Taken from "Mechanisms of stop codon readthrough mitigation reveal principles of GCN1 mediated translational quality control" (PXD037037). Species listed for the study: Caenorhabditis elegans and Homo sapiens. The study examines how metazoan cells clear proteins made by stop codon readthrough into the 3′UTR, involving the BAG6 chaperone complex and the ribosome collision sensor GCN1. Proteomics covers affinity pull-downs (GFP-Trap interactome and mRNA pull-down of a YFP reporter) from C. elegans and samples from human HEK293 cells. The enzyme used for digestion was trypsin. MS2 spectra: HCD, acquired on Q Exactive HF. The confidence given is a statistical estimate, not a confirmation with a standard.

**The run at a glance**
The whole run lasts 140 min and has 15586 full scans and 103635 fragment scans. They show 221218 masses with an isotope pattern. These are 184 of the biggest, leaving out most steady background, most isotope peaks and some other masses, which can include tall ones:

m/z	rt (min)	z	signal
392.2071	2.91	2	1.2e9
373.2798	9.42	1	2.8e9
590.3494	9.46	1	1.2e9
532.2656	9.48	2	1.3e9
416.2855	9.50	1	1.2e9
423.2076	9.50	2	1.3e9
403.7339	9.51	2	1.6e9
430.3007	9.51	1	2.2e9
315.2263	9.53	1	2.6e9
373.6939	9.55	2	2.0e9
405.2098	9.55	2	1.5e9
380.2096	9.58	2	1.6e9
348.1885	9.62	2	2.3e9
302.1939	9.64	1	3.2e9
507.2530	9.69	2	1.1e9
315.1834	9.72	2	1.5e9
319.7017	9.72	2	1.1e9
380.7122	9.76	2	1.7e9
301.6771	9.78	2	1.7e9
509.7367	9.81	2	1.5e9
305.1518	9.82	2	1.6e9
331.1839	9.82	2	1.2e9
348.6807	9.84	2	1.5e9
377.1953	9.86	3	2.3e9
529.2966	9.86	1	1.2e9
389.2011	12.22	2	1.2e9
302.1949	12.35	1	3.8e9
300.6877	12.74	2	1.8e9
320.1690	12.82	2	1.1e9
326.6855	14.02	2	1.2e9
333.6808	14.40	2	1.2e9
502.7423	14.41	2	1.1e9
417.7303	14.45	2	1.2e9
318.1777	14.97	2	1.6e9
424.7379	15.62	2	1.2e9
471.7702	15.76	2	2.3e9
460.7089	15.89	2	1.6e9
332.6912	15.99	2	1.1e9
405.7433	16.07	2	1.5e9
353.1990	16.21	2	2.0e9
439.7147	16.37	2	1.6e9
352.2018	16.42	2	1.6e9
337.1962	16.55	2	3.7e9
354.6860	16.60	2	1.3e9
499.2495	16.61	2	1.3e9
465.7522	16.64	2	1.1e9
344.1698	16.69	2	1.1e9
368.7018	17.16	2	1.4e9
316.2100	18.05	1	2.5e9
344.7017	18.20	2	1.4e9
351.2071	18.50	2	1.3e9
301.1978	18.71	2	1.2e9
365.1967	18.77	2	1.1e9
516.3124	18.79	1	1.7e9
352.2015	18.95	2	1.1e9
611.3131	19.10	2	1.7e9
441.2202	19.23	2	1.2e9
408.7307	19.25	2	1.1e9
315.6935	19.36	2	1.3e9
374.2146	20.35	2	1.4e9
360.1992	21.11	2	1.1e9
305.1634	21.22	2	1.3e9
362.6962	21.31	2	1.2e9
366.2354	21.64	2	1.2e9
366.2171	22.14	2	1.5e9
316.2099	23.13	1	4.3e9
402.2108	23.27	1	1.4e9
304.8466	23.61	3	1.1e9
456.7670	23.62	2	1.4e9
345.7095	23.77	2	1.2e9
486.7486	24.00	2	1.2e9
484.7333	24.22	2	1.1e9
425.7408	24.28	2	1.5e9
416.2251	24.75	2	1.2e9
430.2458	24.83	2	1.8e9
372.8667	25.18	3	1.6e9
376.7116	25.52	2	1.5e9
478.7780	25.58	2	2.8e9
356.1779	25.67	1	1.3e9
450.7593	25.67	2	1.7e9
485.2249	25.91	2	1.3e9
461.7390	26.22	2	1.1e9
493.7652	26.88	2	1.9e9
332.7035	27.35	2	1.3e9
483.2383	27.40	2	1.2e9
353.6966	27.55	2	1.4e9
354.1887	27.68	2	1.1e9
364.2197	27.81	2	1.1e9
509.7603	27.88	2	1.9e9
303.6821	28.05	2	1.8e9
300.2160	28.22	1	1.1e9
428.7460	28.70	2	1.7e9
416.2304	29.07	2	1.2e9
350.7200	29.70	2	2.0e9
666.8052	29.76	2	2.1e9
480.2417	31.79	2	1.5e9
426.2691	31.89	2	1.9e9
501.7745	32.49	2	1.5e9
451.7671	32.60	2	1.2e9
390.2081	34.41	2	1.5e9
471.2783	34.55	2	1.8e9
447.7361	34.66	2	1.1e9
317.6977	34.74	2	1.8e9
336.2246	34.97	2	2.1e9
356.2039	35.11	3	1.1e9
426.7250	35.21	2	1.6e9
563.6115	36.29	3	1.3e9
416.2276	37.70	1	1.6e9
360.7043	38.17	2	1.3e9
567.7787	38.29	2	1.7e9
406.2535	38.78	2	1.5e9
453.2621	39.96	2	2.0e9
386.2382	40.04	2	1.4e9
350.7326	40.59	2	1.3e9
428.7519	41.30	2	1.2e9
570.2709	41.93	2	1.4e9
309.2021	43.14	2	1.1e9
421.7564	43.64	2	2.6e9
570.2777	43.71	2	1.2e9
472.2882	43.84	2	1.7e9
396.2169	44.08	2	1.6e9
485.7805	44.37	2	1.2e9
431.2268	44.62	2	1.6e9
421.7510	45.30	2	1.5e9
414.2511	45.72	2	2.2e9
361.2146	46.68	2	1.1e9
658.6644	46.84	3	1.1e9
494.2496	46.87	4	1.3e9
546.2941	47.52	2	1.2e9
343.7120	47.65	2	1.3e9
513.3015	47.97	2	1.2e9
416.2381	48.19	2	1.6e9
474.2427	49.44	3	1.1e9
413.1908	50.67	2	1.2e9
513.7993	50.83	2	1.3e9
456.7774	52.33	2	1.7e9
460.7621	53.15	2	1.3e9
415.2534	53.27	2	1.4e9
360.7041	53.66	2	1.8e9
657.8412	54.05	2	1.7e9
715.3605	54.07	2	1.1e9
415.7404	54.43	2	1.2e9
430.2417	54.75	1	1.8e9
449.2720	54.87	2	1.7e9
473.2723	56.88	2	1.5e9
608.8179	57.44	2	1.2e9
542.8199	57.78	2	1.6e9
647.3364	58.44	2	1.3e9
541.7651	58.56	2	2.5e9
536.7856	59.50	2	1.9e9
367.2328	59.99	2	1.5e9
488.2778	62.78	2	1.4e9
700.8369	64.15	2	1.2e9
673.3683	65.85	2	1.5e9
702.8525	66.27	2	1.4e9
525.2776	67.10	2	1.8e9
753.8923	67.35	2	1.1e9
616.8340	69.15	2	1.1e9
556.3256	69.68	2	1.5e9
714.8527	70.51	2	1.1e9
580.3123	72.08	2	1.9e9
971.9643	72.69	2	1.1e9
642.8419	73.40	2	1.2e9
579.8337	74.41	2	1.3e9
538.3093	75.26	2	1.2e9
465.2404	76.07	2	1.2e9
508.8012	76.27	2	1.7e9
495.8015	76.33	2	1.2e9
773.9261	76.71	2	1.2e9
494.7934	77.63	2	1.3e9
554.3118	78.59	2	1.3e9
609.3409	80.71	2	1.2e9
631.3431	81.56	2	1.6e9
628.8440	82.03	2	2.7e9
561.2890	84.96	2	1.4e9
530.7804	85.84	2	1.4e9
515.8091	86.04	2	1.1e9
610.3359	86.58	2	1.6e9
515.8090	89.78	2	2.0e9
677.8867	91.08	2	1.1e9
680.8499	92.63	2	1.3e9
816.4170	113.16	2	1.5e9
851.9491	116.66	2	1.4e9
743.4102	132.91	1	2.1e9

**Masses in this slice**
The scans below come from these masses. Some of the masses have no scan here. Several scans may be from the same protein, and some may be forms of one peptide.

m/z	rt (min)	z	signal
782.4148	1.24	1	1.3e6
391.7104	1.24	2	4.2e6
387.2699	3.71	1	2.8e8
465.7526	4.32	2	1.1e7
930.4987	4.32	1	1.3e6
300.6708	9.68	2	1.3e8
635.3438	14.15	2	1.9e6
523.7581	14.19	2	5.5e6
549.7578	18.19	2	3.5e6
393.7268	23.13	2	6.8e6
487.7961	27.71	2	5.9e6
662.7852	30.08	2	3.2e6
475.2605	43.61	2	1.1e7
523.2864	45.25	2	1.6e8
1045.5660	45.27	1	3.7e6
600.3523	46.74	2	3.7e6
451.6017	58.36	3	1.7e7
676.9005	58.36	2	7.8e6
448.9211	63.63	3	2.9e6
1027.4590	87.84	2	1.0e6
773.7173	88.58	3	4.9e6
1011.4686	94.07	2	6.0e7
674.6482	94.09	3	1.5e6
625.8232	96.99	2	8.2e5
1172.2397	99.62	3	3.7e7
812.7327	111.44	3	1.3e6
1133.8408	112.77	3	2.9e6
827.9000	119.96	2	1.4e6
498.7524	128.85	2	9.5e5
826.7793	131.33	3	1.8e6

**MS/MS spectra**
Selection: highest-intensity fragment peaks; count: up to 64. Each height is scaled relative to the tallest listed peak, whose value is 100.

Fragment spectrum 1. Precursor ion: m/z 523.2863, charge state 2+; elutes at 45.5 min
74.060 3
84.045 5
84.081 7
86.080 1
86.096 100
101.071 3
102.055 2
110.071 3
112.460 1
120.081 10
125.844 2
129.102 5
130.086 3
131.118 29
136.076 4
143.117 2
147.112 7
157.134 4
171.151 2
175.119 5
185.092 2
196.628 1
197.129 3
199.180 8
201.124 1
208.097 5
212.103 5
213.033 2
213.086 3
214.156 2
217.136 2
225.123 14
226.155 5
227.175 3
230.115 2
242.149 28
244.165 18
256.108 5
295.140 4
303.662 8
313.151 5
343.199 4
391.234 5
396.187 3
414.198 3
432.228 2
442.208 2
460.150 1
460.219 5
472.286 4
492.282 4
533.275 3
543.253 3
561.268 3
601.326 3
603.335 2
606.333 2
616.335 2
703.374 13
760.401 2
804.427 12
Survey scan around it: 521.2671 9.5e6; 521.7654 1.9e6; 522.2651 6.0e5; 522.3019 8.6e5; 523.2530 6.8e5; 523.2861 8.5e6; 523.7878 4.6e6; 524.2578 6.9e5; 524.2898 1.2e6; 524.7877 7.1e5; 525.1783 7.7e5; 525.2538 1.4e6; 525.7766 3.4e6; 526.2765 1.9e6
Peak assignments:
74.060,immonium T
84.045,immonium Q-NH3
84.081,immonium K-NH3
86.096,immonium L/I
101.071,immonium Q
120.081,immonium F
129.102,y1-H2O
130.086,y1-NH3
147.112,y1
212.103,int. PN
214.156,a2
225.123,b2-NH3
226.155,y2-H2O
230.115,int. QT
242.149,b2
244.165,y2
295.140,int. TPN-H2O
303.662,y5++
313.151,int. TPN
343.199,b3
391.234,y3
414.198,int. TPNT
460.219,int. PNTF
492.282,y4
606.333,y5
703.374,y6
804.427,y7
Leading candidate: LQTPNTFPK
Estimated confidence: confident
Runners-up: none in contention

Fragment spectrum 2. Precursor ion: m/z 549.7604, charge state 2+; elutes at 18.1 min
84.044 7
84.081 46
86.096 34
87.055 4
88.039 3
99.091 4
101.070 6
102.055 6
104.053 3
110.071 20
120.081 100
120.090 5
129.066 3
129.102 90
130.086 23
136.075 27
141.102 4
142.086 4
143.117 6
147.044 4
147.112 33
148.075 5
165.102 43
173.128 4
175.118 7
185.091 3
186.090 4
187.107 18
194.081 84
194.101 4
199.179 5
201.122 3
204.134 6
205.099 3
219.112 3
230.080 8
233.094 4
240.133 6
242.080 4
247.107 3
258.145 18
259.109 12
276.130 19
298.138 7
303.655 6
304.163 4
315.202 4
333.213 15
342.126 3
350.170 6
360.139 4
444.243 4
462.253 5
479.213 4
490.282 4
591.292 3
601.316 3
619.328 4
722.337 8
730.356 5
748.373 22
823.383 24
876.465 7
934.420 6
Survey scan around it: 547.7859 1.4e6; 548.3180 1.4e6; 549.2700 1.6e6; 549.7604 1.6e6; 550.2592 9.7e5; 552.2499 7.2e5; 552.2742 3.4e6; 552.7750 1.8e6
Peak assignments:
84.044,immonium E-H2O
84.081,immonium K-NH3
101.070,immonium Q
102.055,immonium E
104.053,immonium M
120.081,immonium F
129.102,y1-H2O
130.086,y1-NH3
147.112,y1
259.109,b2-NH3
276.130,b2
315.202,y2-H2O
333.213,y2
444.243,y3-H2O
462.253,y3
591.292,y4
722.337,y5
823.383,y6
934.420,y7-NH3
Leading candidate: FQTMEEK(+58.01)K
Estimated confidence: likely
Runners-up: none in contention

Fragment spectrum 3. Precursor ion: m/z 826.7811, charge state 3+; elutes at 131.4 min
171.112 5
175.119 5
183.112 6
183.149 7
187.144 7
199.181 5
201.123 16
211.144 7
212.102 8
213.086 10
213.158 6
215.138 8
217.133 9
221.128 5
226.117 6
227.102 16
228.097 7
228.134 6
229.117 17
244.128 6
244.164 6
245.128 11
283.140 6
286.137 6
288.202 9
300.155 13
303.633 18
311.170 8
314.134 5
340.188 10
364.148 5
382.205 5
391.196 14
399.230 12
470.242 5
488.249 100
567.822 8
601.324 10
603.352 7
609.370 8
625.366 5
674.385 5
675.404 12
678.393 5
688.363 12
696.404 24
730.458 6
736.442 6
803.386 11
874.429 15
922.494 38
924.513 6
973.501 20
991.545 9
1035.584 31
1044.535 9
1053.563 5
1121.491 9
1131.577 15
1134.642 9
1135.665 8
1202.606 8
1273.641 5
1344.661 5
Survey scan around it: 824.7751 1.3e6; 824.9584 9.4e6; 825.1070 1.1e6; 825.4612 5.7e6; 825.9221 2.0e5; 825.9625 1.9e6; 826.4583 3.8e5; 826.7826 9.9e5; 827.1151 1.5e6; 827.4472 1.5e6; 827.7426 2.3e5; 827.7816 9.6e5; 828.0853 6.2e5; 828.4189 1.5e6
Peak assignments:
171.112,int. VA
183.112,int. LS-H2O
183.149,int. PL-CO
201.123,int. LS
211.144,int. PL
213.158,int. LV
217.133,int. PF-CO
226.117,y2-H2O
227.102,y2-NH3
244.128,y2
245.128,int. PF
286.137,int. VAD
314.134,int. SPE
340.188,b6-NH3++
382.205,b3-NH3
391.196,y3
399.230,b3
470.242,y4-H2O
488.249,y4
567.822,b10++
601.324,y5
603.352,b11++
609.370,b5
674.385,b13++
678.393,b6-H2O
688.363,y6
696.404,b6
803.386,y7
874.429,y8
922.494,b8
973.501,y9
1035.584,b9
1044.535,y10
1131.577,y11
1134.642,b10
1202.606,y12
1273.641,y13
1344.661,y14
Leading candidate: RIEPLSPELVAAASAVADSLPFD(-18.01)K
Estimated confidence: probable
Runners-up: none in contention

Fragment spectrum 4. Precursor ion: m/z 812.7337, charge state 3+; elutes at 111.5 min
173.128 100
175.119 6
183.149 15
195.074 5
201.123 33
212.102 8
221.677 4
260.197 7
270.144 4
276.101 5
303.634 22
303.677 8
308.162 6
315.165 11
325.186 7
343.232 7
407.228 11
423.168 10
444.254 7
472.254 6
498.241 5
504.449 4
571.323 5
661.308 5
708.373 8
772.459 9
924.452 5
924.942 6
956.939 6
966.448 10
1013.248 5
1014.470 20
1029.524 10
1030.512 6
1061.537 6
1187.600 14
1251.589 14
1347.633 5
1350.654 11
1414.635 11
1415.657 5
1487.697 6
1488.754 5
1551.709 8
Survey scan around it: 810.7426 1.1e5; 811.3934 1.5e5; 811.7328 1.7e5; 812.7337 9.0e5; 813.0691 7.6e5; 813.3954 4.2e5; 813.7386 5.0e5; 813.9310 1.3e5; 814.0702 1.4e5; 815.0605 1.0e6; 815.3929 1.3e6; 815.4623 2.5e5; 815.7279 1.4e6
Peak assignments:
173.128,a2
201.123,b2
212.102,int. NP
260.197,y2
315.165,b3
325.186,int. INP
343.232,y3-CH4SO
407.228,y3
472.254,int. PLGGF
571.323,int. PLGGFV
956.939,b18-H2O++
966.448,y8
1251.589,y11
1350.654,y12-CH4SO
1414.635,y12
1551.709,y13
Leading candidate: SINPLGGFVHYGEVTN(-17.03)DFVM(+15.99)LK
Estimated confidence: unlikely
Runners-up: none in contention

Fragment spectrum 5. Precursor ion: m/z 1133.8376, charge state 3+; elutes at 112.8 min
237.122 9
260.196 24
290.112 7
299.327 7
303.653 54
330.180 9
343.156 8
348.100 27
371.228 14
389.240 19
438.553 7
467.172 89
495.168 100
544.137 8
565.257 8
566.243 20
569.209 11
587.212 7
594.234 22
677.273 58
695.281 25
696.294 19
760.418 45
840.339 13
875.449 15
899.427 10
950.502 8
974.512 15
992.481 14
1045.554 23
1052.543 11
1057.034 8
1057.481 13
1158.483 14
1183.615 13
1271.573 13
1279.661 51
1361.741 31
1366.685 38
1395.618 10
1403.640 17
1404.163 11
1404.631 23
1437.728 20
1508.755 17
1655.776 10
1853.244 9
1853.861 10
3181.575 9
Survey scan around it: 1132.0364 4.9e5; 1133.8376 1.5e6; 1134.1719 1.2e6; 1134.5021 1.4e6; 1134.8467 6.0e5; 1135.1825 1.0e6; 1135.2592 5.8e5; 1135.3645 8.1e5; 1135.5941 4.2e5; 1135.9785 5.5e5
Peak assignments:
260.196,y2
348.100,b3
371.228,y3-H2O
389.240,y3
467.172,a4
495.168,b4
566.243,a5
594.234,b5
677.273,b6-H2O
695.281,b6
760.418,y7
840.339,b7-H2O
875.449,y8
899.427,y18++
974.512,y9
992.481,y20++
1045.554,y10
1158.483,b10
1271.573,y25++
1279.661,y12
1366.685,y13
1403.640,y27++
1437.728,y14
1508.755,y15
1655.776,y16
Leading candidate: C(+39.99)FGFVTYSNVEEADAAM(+15.99)AASPHAVDGNTVELK
Estimated confidence: likely
Runners-up: none in contention

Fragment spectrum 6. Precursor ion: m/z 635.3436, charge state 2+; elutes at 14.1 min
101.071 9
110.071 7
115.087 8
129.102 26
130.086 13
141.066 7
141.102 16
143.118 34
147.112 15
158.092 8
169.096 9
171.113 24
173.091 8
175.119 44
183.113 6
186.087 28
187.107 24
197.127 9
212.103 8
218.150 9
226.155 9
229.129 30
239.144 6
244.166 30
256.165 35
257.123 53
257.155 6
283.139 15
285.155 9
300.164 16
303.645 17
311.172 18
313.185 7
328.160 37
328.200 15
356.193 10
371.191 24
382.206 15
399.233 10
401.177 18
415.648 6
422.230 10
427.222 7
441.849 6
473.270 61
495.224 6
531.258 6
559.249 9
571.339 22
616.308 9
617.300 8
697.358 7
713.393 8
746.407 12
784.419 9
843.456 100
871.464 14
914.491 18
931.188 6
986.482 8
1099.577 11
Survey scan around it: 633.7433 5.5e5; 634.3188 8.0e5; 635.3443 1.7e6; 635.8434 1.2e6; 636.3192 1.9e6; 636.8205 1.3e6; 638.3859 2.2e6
Peak assignments:
129.102,y1-H2O
130.086,y1-NH3
143.118,a2
147.112,y1
171.113,b2
186.087,int. AGG
218.150,y2
257.123,int. AGGA
285.155,b4
328.200,a5
356.193,b5
371.191,int. PSK(+58.01)
422.230,y8++
473.270,y5
746.407,y7
843.456,y8
914.491,y9
1099.577,y12
Leading candidate: VAGGAAPSK(+58.01)PASAK
Estimated confidence: likely
Runners-up: none in contention

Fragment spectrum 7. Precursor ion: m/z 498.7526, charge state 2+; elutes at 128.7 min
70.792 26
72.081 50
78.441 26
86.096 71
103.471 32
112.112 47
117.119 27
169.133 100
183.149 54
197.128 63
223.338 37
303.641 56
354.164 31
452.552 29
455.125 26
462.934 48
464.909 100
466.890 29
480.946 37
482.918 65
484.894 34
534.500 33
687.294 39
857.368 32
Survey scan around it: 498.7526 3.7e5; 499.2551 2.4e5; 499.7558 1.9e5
Peak assignments:
86.096,immonium L/I
354.164,b3
Leading candidate: (-17.03)-QEILPEER
Estimated confidence: possible
Runners-up: none in contention

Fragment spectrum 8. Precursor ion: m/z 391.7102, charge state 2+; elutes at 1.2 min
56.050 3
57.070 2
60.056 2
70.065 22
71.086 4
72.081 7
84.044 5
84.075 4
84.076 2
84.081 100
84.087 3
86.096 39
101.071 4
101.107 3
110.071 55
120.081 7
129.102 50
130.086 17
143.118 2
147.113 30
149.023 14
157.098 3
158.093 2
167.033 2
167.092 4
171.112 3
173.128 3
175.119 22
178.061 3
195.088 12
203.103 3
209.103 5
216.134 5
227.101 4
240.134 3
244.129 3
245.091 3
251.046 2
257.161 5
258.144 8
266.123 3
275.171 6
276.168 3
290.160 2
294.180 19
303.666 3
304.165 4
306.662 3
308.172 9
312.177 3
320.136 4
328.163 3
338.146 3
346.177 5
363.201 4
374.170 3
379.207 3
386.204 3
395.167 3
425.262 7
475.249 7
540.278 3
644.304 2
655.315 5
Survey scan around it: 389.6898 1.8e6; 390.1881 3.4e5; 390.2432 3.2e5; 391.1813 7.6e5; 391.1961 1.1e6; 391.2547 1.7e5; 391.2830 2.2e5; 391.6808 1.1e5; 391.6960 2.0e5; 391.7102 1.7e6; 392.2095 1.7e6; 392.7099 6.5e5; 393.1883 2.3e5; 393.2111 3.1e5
Peak assignments:
84.044,immonium E-H2O
84.081,immonium K-NH3
86.096,immonium L/I
101.071,immonium Q
101.107,immonium K
110.071,immonium H
129.102,y1-H2O
130.086,y1-NH3
143.118,a2
147.113,y1
171.112,b2
257.161,y2-H2O
258.144,y2-NH3
266.123,int. GHA
275.171,y2
290.160,b3-H2O
306.662,y5++
308.172,b3
320.136,int. HAE-H2O
338.146,int. HAE
379.207,b4
386.204,y3-H2O
395.167,int. GHAE
475.249,y4
Leading candidate: LGHAEQK
Estimated confidence: confident
Runners-up: none in contention

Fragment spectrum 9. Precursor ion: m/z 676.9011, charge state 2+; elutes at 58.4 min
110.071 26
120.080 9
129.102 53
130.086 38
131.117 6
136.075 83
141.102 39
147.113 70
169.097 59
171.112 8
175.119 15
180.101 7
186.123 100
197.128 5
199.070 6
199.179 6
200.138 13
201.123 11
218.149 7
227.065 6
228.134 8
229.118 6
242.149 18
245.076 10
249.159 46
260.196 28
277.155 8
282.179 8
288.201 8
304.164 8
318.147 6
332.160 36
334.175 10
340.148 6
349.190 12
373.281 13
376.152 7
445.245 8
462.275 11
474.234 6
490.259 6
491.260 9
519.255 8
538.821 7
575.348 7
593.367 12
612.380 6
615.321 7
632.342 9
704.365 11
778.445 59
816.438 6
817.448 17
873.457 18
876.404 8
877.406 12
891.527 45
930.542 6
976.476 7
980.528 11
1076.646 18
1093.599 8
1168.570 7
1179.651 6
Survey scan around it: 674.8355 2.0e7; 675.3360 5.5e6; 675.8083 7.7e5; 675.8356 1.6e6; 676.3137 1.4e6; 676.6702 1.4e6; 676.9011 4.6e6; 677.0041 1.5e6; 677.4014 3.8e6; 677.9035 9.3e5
Peak assignments:
129.102,y1-H2O
130.086,y1-NH3
136.075,immonium Y
147.113,y1
171.112,int. IG
249.159,a2
260.196,y2
277.155,b2
334.175,int. GYL
373.281,y3
445.245,b3-NH3
462.275,b3
538.821,y9++
575.348,b4
593.367,y5
778.445,y7
817.448,b7
891.527,y8
980.528,b8
1076.646,y9
1093.599,b9
Leading candidate: IYK(+57.02)IGQGYLIK
Estimated confidence: probable
Runners-up: none in contention

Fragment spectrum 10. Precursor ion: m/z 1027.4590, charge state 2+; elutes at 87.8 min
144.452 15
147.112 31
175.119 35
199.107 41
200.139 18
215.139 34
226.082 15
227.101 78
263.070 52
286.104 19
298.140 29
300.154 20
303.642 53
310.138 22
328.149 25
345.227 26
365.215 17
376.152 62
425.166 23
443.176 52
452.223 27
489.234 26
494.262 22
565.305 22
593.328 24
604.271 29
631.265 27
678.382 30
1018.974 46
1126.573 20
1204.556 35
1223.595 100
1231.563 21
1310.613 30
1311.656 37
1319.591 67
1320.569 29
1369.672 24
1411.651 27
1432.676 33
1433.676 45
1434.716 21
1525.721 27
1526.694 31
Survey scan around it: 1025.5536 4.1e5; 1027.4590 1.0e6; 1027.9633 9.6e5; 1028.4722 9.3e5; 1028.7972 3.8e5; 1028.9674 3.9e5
Peak assignments:
147.112,y1
200.139,y2-H2O
298.140,b3
310.138,int. PET-H2O
328.149,int. PET
365.215,y3
443.176,int. PETD
494.262,y4
593.328,y5
1223.595,y10
1310.613,y11
1411.651,y12
1526.694,y13
Leading candidate: EAPETDTSPSLW(+31.99)DVEFAK
Estimated confidence: probable
Runners-up: none in contention

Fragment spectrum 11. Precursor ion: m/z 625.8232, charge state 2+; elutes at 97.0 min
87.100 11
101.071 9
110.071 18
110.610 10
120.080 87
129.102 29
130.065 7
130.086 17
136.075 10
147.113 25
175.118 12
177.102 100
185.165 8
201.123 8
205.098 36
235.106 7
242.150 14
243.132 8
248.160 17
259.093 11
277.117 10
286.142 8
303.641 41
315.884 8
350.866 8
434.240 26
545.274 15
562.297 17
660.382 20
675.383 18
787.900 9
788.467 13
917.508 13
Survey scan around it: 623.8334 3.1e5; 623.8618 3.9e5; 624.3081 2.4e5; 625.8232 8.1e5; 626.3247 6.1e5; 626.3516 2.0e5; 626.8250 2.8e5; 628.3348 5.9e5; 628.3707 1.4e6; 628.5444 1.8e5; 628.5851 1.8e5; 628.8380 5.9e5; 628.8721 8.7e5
Peak assignments:
101.071,immonium Q
120.080,immonium F
129.102,y1-H2O
130.086,y1-NH3
147.113,y1
177.102,a2
205.098,b2
242.150,int. IQ
243.132,int. EL
248.160,y2
259.093,int. EE
277.117,int. FE
434.240,y3
545.274,y4-NH3
562.297,y4
675.383,y5
788.467,y6
917.508,y7
Leading candidate: GFEELIQWTK
Estimated confidence: confident
Runners-up: none in contention

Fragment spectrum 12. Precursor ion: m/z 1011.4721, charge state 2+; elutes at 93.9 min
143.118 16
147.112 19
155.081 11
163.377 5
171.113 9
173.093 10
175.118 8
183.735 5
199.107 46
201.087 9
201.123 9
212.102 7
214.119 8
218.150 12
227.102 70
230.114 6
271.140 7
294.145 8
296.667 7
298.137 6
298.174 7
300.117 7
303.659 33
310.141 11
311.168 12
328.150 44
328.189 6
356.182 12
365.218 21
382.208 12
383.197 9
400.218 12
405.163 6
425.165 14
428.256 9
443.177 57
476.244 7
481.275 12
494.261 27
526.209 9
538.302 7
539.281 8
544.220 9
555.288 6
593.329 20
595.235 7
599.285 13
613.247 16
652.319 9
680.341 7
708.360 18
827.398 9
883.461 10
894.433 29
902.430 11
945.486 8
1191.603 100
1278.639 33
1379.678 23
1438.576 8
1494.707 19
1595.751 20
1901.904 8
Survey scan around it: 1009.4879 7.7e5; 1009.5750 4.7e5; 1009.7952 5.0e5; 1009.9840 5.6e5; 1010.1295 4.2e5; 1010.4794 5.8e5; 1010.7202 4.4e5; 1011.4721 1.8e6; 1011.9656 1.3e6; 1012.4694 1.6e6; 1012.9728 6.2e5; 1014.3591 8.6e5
Compared with scan 10, this peptide measures about 31.97 Da lighter. The peaks in common include that scan's b3, y1, y3, y4 and y5. Moved by the same mass: that scan's y10 to 1191.603, y11 to 1278.639, y12 to 1379.678, y13 to 1494.707.
Peak assignments:
147.112,y1
173.093,a2
201.087,b2
201.123,y2-NH3
218.150,y2
298.137,b3
298.174,int. PSL
310.141,int. PET-H2O
328.150,int. PET
365.218,y3
405.163,int. TDTS
443.177,int. PETD
476.244,y4-H2O
494.261,y4
544.220,int. PETDT
593.329,y5
599.285,int. PSLWD
708.360,y6
894.433,y7
902.430,y16-H2O++
1191.603,y10
1278.639,y11
1379.678,y12
1494.707,y13
1595.751,y14
Leading candidate: EAPETDTSPSLWDVEFAK
Estimated confidence: confident
Runners-up: none in contention

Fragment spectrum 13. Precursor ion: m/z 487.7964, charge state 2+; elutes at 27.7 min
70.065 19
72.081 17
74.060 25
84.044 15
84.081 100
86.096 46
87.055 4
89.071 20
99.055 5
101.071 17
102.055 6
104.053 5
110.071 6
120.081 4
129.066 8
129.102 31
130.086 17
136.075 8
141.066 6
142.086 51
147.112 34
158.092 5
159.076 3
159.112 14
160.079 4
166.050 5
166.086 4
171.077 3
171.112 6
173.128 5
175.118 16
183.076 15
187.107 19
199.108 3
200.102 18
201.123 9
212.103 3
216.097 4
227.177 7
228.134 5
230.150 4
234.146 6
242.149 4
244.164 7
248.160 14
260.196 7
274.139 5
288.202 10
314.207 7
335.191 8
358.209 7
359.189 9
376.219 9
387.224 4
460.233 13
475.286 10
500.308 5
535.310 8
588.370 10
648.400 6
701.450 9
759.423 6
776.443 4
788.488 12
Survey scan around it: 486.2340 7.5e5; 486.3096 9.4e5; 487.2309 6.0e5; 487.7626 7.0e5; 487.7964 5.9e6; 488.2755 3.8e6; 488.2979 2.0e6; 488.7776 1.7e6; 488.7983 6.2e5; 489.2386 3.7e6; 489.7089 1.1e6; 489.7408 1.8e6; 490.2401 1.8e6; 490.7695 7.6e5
Peak assignments:
72.081,immonium V
74.060,immonium T
84.044,immonium Q-NH3
84.081,immonium K-NH3
86.096,immonium L/I
101.071,immonium Q
129.102,y1-H2O
130.086,y1-NH3
147.112,y1
159.112,a1
230.150,y2-H2O
248.160,y2
274.139,b2
314.207,int. SLL
358.209,y3-H2O
359.189,y3-NH3
376.219,y3
387.224,b3
475.286,y4
500.308,b4
588.370,y5
701.450,y6
788.488,y7
Leading candidate: K(+58.01)SLLVQTK
Estimated confidence: likely
Runners-up: none in contention

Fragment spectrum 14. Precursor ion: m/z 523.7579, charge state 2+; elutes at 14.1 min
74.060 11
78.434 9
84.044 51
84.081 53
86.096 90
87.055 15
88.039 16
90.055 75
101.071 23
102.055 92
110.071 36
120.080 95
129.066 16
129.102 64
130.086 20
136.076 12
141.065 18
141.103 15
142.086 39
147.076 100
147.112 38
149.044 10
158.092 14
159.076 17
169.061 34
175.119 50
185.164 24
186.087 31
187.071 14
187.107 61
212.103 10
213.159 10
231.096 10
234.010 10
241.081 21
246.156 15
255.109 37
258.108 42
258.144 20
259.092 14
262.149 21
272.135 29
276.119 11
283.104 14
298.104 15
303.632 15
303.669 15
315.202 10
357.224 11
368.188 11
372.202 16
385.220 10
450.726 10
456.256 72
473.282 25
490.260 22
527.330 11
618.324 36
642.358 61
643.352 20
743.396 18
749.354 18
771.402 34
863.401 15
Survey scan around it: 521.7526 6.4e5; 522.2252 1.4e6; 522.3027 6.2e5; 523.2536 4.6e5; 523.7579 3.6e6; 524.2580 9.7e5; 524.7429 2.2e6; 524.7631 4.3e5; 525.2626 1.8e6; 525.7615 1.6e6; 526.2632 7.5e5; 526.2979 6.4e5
Peak assignments:
84.044,immonium E-H2O
86.096,immonium L/I
88.039,a1
90.055,y1
102.055,immonium E
129.066,y2-H2O
147.076,y2
255.109,b2-NH3
258.108,y3-H2O
272.135,b2
276.119,y3
357.224,a3
368.188,b3-NH3
385.220,b3
450.726,b7++
456.256,b4
527.330,int. RIAK(+58.01)
642.358,b5
771.402,b6
Leading candidate: DRIAK(+58.01)EEGA
Estimated confidence: likely
Runners-up: none in contention

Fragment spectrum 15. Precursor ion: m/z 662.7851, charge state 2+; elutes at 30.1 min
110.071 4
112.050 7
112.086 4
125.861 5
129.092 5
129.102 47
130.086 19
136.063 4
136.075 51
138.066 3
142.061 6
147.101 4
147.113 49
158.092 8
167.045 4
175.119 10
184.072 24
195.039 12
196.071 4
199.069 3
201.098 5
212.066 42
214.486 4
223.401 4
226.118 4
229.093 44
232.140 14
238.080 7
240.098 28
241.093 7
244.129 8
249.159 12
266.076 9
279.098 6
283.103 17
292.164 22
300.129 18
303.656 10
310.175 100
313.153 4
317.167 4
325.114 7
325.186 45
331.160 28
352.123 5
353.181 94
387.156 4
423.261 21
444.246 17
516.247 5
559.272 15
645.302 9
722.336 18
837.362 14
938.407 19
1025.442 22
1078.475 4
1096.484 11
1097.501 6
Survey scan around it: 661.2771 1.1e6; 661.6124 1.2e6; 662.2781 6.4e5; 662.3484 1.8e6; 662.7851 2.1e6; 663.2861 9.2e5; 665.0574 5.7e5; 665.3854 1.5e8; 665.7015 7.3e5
Peak assignments:
129.102,y1-H2O
130.086,y1-NH3
136.075,immonium Y
147.113,y1
201.098,a2
212.066,b2-NH3
226.118,y2-H2O
229.093,b2
244.129,y2
279.098,int. DY
283.103,b3-NH3
300.129,b3
313.153,y3-H2O
331.160,y3
444.246,y4
559.272,y5
722.336,y6
837.362,y7
938.407,y8
1025.442,y9
1078.475,y10-H2O
1096.484,y10
Leading candidate: NNASTDYDLSD(-18.01)K
Estimated confidence: probable
Runners-up: none in contention

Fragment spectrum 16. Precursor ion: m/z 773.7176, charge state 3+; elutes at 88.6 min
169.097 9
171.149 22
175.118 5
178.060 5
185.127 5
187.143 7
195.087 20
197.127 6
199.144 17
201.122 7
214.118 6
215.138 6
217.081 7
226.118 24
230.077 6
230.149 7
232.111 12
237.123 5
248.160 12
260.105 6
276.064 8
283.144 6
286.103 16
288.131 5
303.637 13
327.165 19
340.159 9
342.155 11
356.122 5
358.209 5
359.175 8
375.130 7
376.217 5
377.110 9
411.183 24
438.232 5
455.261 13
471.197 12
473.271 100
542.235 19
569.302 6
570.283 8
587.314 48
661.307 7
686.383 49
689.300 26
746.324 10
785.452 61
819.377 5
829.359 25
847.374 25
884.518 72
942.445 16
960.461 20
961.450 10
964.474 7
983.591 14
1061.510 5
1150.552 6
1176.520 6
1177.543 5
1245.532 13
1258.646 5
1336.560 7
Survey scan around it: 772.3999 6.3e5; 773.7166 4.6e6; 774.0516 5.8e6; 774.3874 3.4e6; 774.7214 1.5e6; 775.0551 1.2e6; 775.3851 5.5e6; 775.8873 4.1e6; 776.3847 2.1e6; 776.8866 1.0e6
Peak assignments:
171.149,int. VV-CO
187.143,int. TL-CO
195.087,b2
197.127,int. TL-H2O
199.144,int. VV
214.118,int. VN
215.138,int. TL
217.081,int. TD
226.118,int. PQ
230.149,y2-H2O
232.111,int. C(+57.02)V-CO
248.160,y2
260.105,int. C(+57.02)V
276.064,int. DC(+57.02)
327.165,int. PQT
340.159,int. NPQ
342.155,b3
358.209,y3-H2O
359.175,int. C(+57.02)VV
375.130,int. DC(+57.02)V
376.217,y3
377.110,int. TDC(+57.02)
455.261,y4-H2O
471.197,b4
473.271,y4
542.235,b5
569.302,y5-H2O
570.283,y5-NH3
587.314,y5
661.307,a6
686.383,y6
689.300,b6
746.324,b7
785.452,y7
819.377,a8
829.359,b8-H2O
847.374,b8
884.518,y8
942.445,b9-H2O
960.461,b9
983.591,y9
1061.510,b10
1176.520,b11
1258.646,y11
1336.560,b12
Leading candidate: GHFEAFGTLTDC(+57.02)VVVVNPQTK
Estimated confidence: confident
Runners-up: none in contention

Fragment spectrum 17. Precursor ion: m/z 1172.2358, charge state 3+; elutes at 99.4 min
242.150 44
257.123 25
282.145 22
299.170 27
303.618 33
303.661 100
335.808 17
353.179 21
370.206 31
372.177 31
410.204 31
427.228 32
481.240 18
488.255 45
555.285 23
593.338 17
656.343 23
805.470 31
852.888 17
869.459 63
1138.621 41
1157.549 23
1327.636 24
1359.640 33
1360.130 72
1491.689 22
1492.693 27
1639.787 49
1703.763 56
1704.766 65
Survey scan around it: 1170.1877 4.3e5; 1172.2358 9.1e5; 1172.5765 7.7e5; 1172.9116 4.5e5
Peak assignments: none
Leading candidate: no peptide assigned

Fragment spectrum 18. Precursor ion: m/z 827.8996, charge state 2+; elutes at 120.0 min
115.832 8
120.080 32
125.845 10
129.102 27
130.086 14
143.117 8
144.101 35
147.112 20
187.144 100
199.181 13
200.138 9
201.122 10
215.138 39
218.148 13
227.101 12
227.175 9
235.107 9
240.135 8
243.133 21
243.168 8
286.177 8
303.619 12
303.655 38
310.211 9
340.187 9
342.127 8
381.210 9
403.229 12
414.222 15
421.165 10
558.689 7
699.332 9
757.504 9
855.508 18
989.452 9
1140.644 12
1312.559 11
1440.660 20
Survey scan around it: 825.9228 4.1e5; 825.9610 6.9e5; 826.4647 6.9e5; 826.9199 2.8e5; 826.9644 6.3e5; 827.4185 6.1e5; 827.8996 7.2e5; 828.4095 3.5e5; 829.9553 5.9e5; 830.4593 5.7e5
Peak assignments: none
Leading candidate: none found

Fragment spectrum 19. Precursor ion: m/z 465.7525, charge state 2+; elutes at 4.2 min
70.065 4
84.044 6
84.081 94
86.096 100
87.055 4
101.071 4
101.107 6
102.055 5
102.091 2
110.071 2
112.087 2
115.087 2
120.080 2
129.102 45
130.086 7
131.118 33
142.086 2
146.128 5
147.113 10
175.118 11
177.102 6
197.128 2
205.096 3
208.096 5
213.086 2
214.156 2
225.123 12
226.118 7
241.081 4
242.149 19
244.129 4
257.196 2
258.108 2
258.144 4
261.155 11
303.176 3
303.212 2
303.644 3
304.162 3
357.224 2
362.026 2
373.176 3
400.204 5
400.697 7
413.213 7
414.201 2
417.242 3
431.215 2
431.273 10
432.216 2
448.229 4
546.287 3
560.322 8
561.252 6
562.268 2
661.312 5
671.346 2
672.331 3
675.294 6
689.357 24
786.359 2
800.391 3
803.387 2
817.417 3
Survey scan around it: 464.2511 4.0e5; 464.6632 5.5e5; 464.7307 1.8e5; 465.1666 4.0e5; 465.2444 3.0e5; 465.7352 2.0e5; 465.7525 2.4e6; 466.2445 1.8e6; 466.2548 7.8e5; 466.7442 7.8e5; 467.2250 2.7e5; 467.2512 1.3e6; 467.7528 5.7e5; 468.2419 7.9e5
Peak assignments:
84.044,immonium E-H2O
84.081,immonium K-NH3
86.096,immonium L/I
101.071,immonium Q
101.107,immonium K
102.055,immonium E
112.087,immonium R-NH3
129.102,y1-H2O
130.086,y1-NH3
147.113,y1
214.156,a2
225.123,b2-NH3
242.149,b2
303.212,y2
400.204,y6-H2O++
400.697,y6-NH3++
431.273,y3
560.322,y4
671.346,y5-H2O
672.331,y5-NH3
689.357,y5
800.391,y6-NH3
817.417,y6
Leading candidate: LQEEQRK
Estimated confidence: confident
Runners-up: none in contention

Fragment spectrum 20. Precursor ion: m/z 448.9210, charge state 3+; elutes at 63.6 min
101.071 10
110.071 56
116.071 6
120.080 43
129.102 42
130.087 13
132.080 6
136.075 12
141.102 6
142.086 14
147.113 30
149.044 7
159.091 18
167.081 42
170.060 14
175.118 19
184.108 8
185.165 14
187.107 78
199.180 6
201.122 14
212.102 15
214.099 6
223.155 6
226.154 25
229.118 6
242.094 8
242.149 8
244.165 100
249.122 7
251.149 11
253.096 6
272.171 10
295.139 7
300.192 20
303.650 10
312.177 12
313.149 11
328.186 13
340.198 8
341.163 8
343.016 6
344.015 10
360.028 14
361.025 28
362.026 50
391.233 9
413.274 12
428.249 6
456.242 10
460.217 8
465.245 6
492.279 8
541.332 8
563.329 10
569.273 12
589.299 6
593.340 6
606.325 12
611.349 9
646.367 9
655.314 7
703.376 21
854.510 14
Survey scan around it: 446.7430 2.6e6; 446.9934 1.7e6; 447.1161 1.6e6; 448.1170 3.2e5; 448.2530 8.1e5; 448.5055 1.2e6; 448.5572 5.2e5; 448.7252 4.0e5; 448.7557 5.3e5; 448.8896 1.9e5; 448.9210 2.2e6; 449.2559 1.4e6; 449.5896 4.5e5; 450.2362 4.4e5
Against scan 1, the neutral mass is about 299.18 Da heavier. The peaks in common include scan 1's y1, y2, y3, y4, y5 and y6. Moved by the same mass: that scan's b2 to 541.332 (b4 here).
Peak assignments:
101.071,immonium Q
120.080,immonium F
129.102,y1-H2O
130.087,y1-NH3
142.086,b2-NH3++
147.113,y1
226.154,y2-H2O
244.165,y2
295.139,int. TPN-H2O
300.192,b2
313.149,int. TPN
391.233,y3
413.274,b3
428.249,int. K(+58.01)LQ
460.217,int. PNTF
492.279,y4
541.332,b4
589.299,y5-NH3
606.325,y5
703.376,y6
Leading candidate: IK(+58.01)LQTPNTFPK
Estimated confidence: likely
Runners-up: none in contention

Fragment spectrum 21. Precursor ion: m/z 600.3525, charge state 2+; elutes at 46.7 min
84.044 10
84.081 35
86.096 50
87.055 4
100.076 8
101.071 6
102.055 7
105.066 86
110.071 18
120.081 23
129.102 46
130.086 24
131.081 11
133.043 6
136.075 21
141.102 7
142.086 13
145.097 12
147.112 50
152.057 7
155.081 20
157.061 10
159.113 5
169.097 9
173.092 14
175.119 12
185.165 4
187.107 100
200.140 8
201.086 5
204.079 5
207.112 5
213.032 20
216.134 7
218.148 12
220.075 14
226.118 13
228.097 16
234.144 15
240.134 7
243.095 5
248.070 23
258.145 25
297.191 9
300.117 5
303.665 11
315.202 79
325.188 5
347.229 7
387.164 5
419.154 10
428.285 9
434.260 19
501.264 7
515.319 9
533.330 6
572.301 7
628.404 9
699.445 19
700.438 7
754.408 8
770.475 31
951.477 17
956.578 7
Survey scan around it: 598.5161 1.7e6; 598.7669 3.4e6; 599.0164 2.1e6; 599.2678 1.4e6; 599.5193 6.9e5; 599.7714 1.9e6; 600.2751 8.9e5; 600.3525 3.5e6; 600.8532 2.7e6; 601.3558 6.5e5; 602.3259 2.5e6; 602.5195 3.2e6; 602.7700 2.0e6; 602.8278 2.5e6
Peak assignments:
84.081,immonium K-NH3
86.096,immonium L/I
129.102,y1-H2O
130.086,y1-NH3
145.097,a2
147.112,y1
155.081,b2-H2O
173.092,b2
200.140,y2-H2O
216.134,a3
218.148,y2
226.118,b3-H2O
297.191,y3-H2O
315.202,y3
428.285,y4
501.264,b5
515.319,y5
572.301,b6
628.404,y6
699.445,y7
754.408,b8-H2O
770.475,y8
956.578,y9
Leading candidate: ATAK(+58.01)AALSLPAK
Estimated confidence: likely
Runners-up: none in contention

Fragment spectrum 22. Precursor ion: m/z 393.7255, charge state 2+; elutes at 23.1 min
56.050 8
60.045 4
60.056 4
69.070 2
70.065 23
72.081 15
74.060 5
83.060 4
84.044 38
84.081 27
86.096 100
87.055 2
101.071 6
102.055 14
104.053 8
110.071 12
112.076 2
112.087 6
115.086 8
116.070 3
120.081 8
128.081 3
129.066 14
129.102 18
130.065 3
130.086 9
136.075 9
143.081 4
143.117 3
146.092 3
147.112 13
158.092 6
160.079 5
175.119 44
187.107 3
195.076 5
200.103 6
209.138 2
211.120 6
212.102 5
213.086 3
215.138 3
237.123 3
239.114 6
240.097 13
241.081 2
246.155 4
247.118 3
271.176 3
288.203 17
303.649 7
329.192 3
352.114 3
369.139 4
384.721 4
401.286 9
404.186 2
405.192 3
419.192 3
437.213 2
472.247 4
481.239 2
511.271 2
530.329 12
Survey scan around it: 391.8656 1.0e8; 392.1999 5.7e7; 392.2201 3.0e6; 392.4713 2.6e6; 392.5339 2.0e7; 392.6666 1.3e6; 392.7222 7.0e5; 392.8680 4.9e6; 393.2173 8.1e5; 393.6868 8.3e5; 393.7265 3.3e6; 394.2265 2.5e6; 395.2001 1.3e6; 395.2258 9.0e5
Peak assignments:
84.044,immonium E-H2O
86.096,immonium L/I
101.071,a2
102.055,immonium E
112.087,immonium R-NH3
129.066,b2
158.092,y1-NH3
175.119,y1
200.103,int. AQ
239.114,b3-H2O
240.097,b3-NH3
271.176,y2-NH3
288.203,y2
369.139,b4-NH3
384.721,prec-H2O++
401.286,y3
481.239,b5-H2O
530.329,y4
Leading candidate: GAQELIR
Estimated confidence: possible
Runners-up: GAQELLR (possible)
The I/L forms fit the peaks equally well.

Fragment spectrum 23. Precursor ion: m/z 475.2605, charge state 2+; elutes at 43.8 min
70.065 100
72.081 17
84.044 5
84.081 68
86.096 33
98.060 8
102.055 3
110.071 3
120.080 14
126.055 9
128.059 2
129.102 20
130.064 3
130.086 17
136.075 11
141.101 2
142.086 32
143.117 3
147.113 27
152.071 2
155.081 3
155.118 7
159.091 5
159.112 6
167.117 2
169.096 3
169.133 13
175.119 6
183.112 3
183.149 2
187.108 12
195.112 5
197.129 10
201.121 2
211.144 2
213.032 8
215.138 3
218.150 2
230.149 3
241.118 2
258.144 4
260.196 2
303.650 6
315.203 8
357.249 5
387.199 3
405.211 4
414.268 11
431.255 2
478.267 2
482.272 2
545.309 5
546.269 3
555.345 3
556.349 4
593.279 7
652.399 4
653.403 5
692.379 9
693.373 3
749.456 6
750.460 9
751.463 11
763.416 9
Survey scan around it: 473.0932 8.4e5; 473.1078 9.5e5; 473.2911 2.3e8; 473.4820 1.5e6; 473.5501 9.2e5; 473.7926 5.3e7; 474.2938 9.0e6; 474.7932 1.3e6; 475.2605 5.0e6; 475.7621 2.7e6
Peak assignments:
70.065,immonium P
84.081,immonium K-NH3
86.096,immonium L/I
120.080,immonium F
129.102,y1-H2O
130.086,y1-NH3
147.113,y1
155.081,int. GP
159.112,a1
183.149,int. PL-CO
211.144,int. PL
230.149,a2
241.118,b2-NH3
258.144,b2
260.196,y2
357.249,y3
387.199,b3-H2O
405.211,b3
414.268,y4
545.309,y5
593.279,b5
692.379,y6
763.416,y7
Leading candidate: K(+58.01)AFMGPLK
Estimated confidence: likely
Runners-up: none in contention

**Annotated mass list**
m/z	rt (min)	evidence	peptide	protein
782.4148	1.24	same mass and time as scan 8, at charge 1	LGHAEQK	RCC2
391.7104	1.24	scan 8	LGHAEQK	RCC2
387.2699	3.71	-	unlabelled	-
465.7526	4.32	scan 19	LQEEQRK	MRPL52 (or a close relative)
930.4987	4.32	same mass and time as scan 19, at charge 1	LQEEQRK	MRPL52 (or a close relative)
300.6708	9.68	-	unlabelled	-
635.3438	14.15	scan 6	VAGGAAPSK(+58.01)PASAK (uncertain)	NOLC1, if the peptide is right
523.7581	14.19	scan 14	DRIAK(+58.01)EEGA (uncertain)	RPL3, if the peptide is right
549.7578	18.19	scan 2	FQTMEEK(+58.01)K (uncertain)	RPL3, if the peptide is right
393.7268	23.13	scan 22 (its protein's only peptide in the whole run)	GAQELIR (I or L uncertain)	GSN (or a close relative) (rests on one peptide)
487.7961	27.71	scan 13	K(+58.01)SLLVQTK (uncertain)	RPL3, if the peptide is right
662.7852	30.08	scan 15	NNASTDYDLSD(-18.01)K	RPL3
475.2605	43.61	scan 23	K(+58.01)AFMGPLK (uncertain)	RPL3, if the peptide is right
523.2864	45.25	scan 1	LQTPNTFPK	NOLC1
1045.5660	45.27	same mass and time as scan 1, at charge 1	LQTPNTFPK	NOLC1
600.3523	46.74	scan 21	ATAK(+58.01)AALSLPAK (uncertain)	NOLC1, if the peptide is right
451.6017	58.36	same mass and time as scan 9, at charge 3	IYK(+57.02)IGQGYLIK	RPL3
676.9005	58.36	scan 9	IYK(+57.02)IGQGYLIK	RPL3
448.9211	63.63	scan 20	IK(+58.01)LQTPNTFPK (uncertain)	NOLC1, if the peptide is right
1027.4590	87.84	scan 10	EAPETDTSPSLW(+31.99)DVEFAK	MRPS31
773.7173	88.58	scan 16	GHFEAFGTLTDC(+57.02)VVVVNPQTK	HNRNPA0
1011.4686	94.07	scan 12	EAPETDTSPSLWDVEFAK	MRPS31
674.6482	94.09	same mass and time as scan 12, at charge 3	EAPETDTSPSLWDVEFAK	MRPS31
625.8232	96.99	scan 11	GFEELIQWTK	MRPS31
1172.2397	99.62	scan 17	unlabelled	-
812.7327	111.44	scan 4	SINPLGGFVHYGEVTN(-17.03)DFVM(+15.99)LK (only a guess)	RPL3, if the peptide is right
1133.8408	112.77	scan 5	C(+39.99)FGFVTYSNVEEADAAM(+15.99)AASPHAVDGNTVELK (uncertain)	HNRNPA0, if the peptide is right
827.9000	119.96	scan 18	unlabelled	-
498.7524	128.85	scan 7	(-17.03)-QEILPEER (uncertain)	CSDE1, if the peptide is right
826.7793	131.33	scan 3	RIEPLSPELVAAASAVADSLPFD(-18.01)K	MRPS31

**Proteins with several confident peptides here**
- Scans 3, 10, 11 and 12: 3 peptides of Small ribosomal subunit protein mS31 (MRPS31, Q92665, Homo sapiens). These scans cover residues 147-170, 267-284 and 297-306 of its 395 residues.
- Scans 9 and 15: 2 peptides of Large ribosomal subunit protein uL3 (RPL3, P39023, Homo sapiens). These scans cover residues 284-294 and 301-312 of its 403 residues. Scans 2, 4, 13, 14 and 23 may belong here too.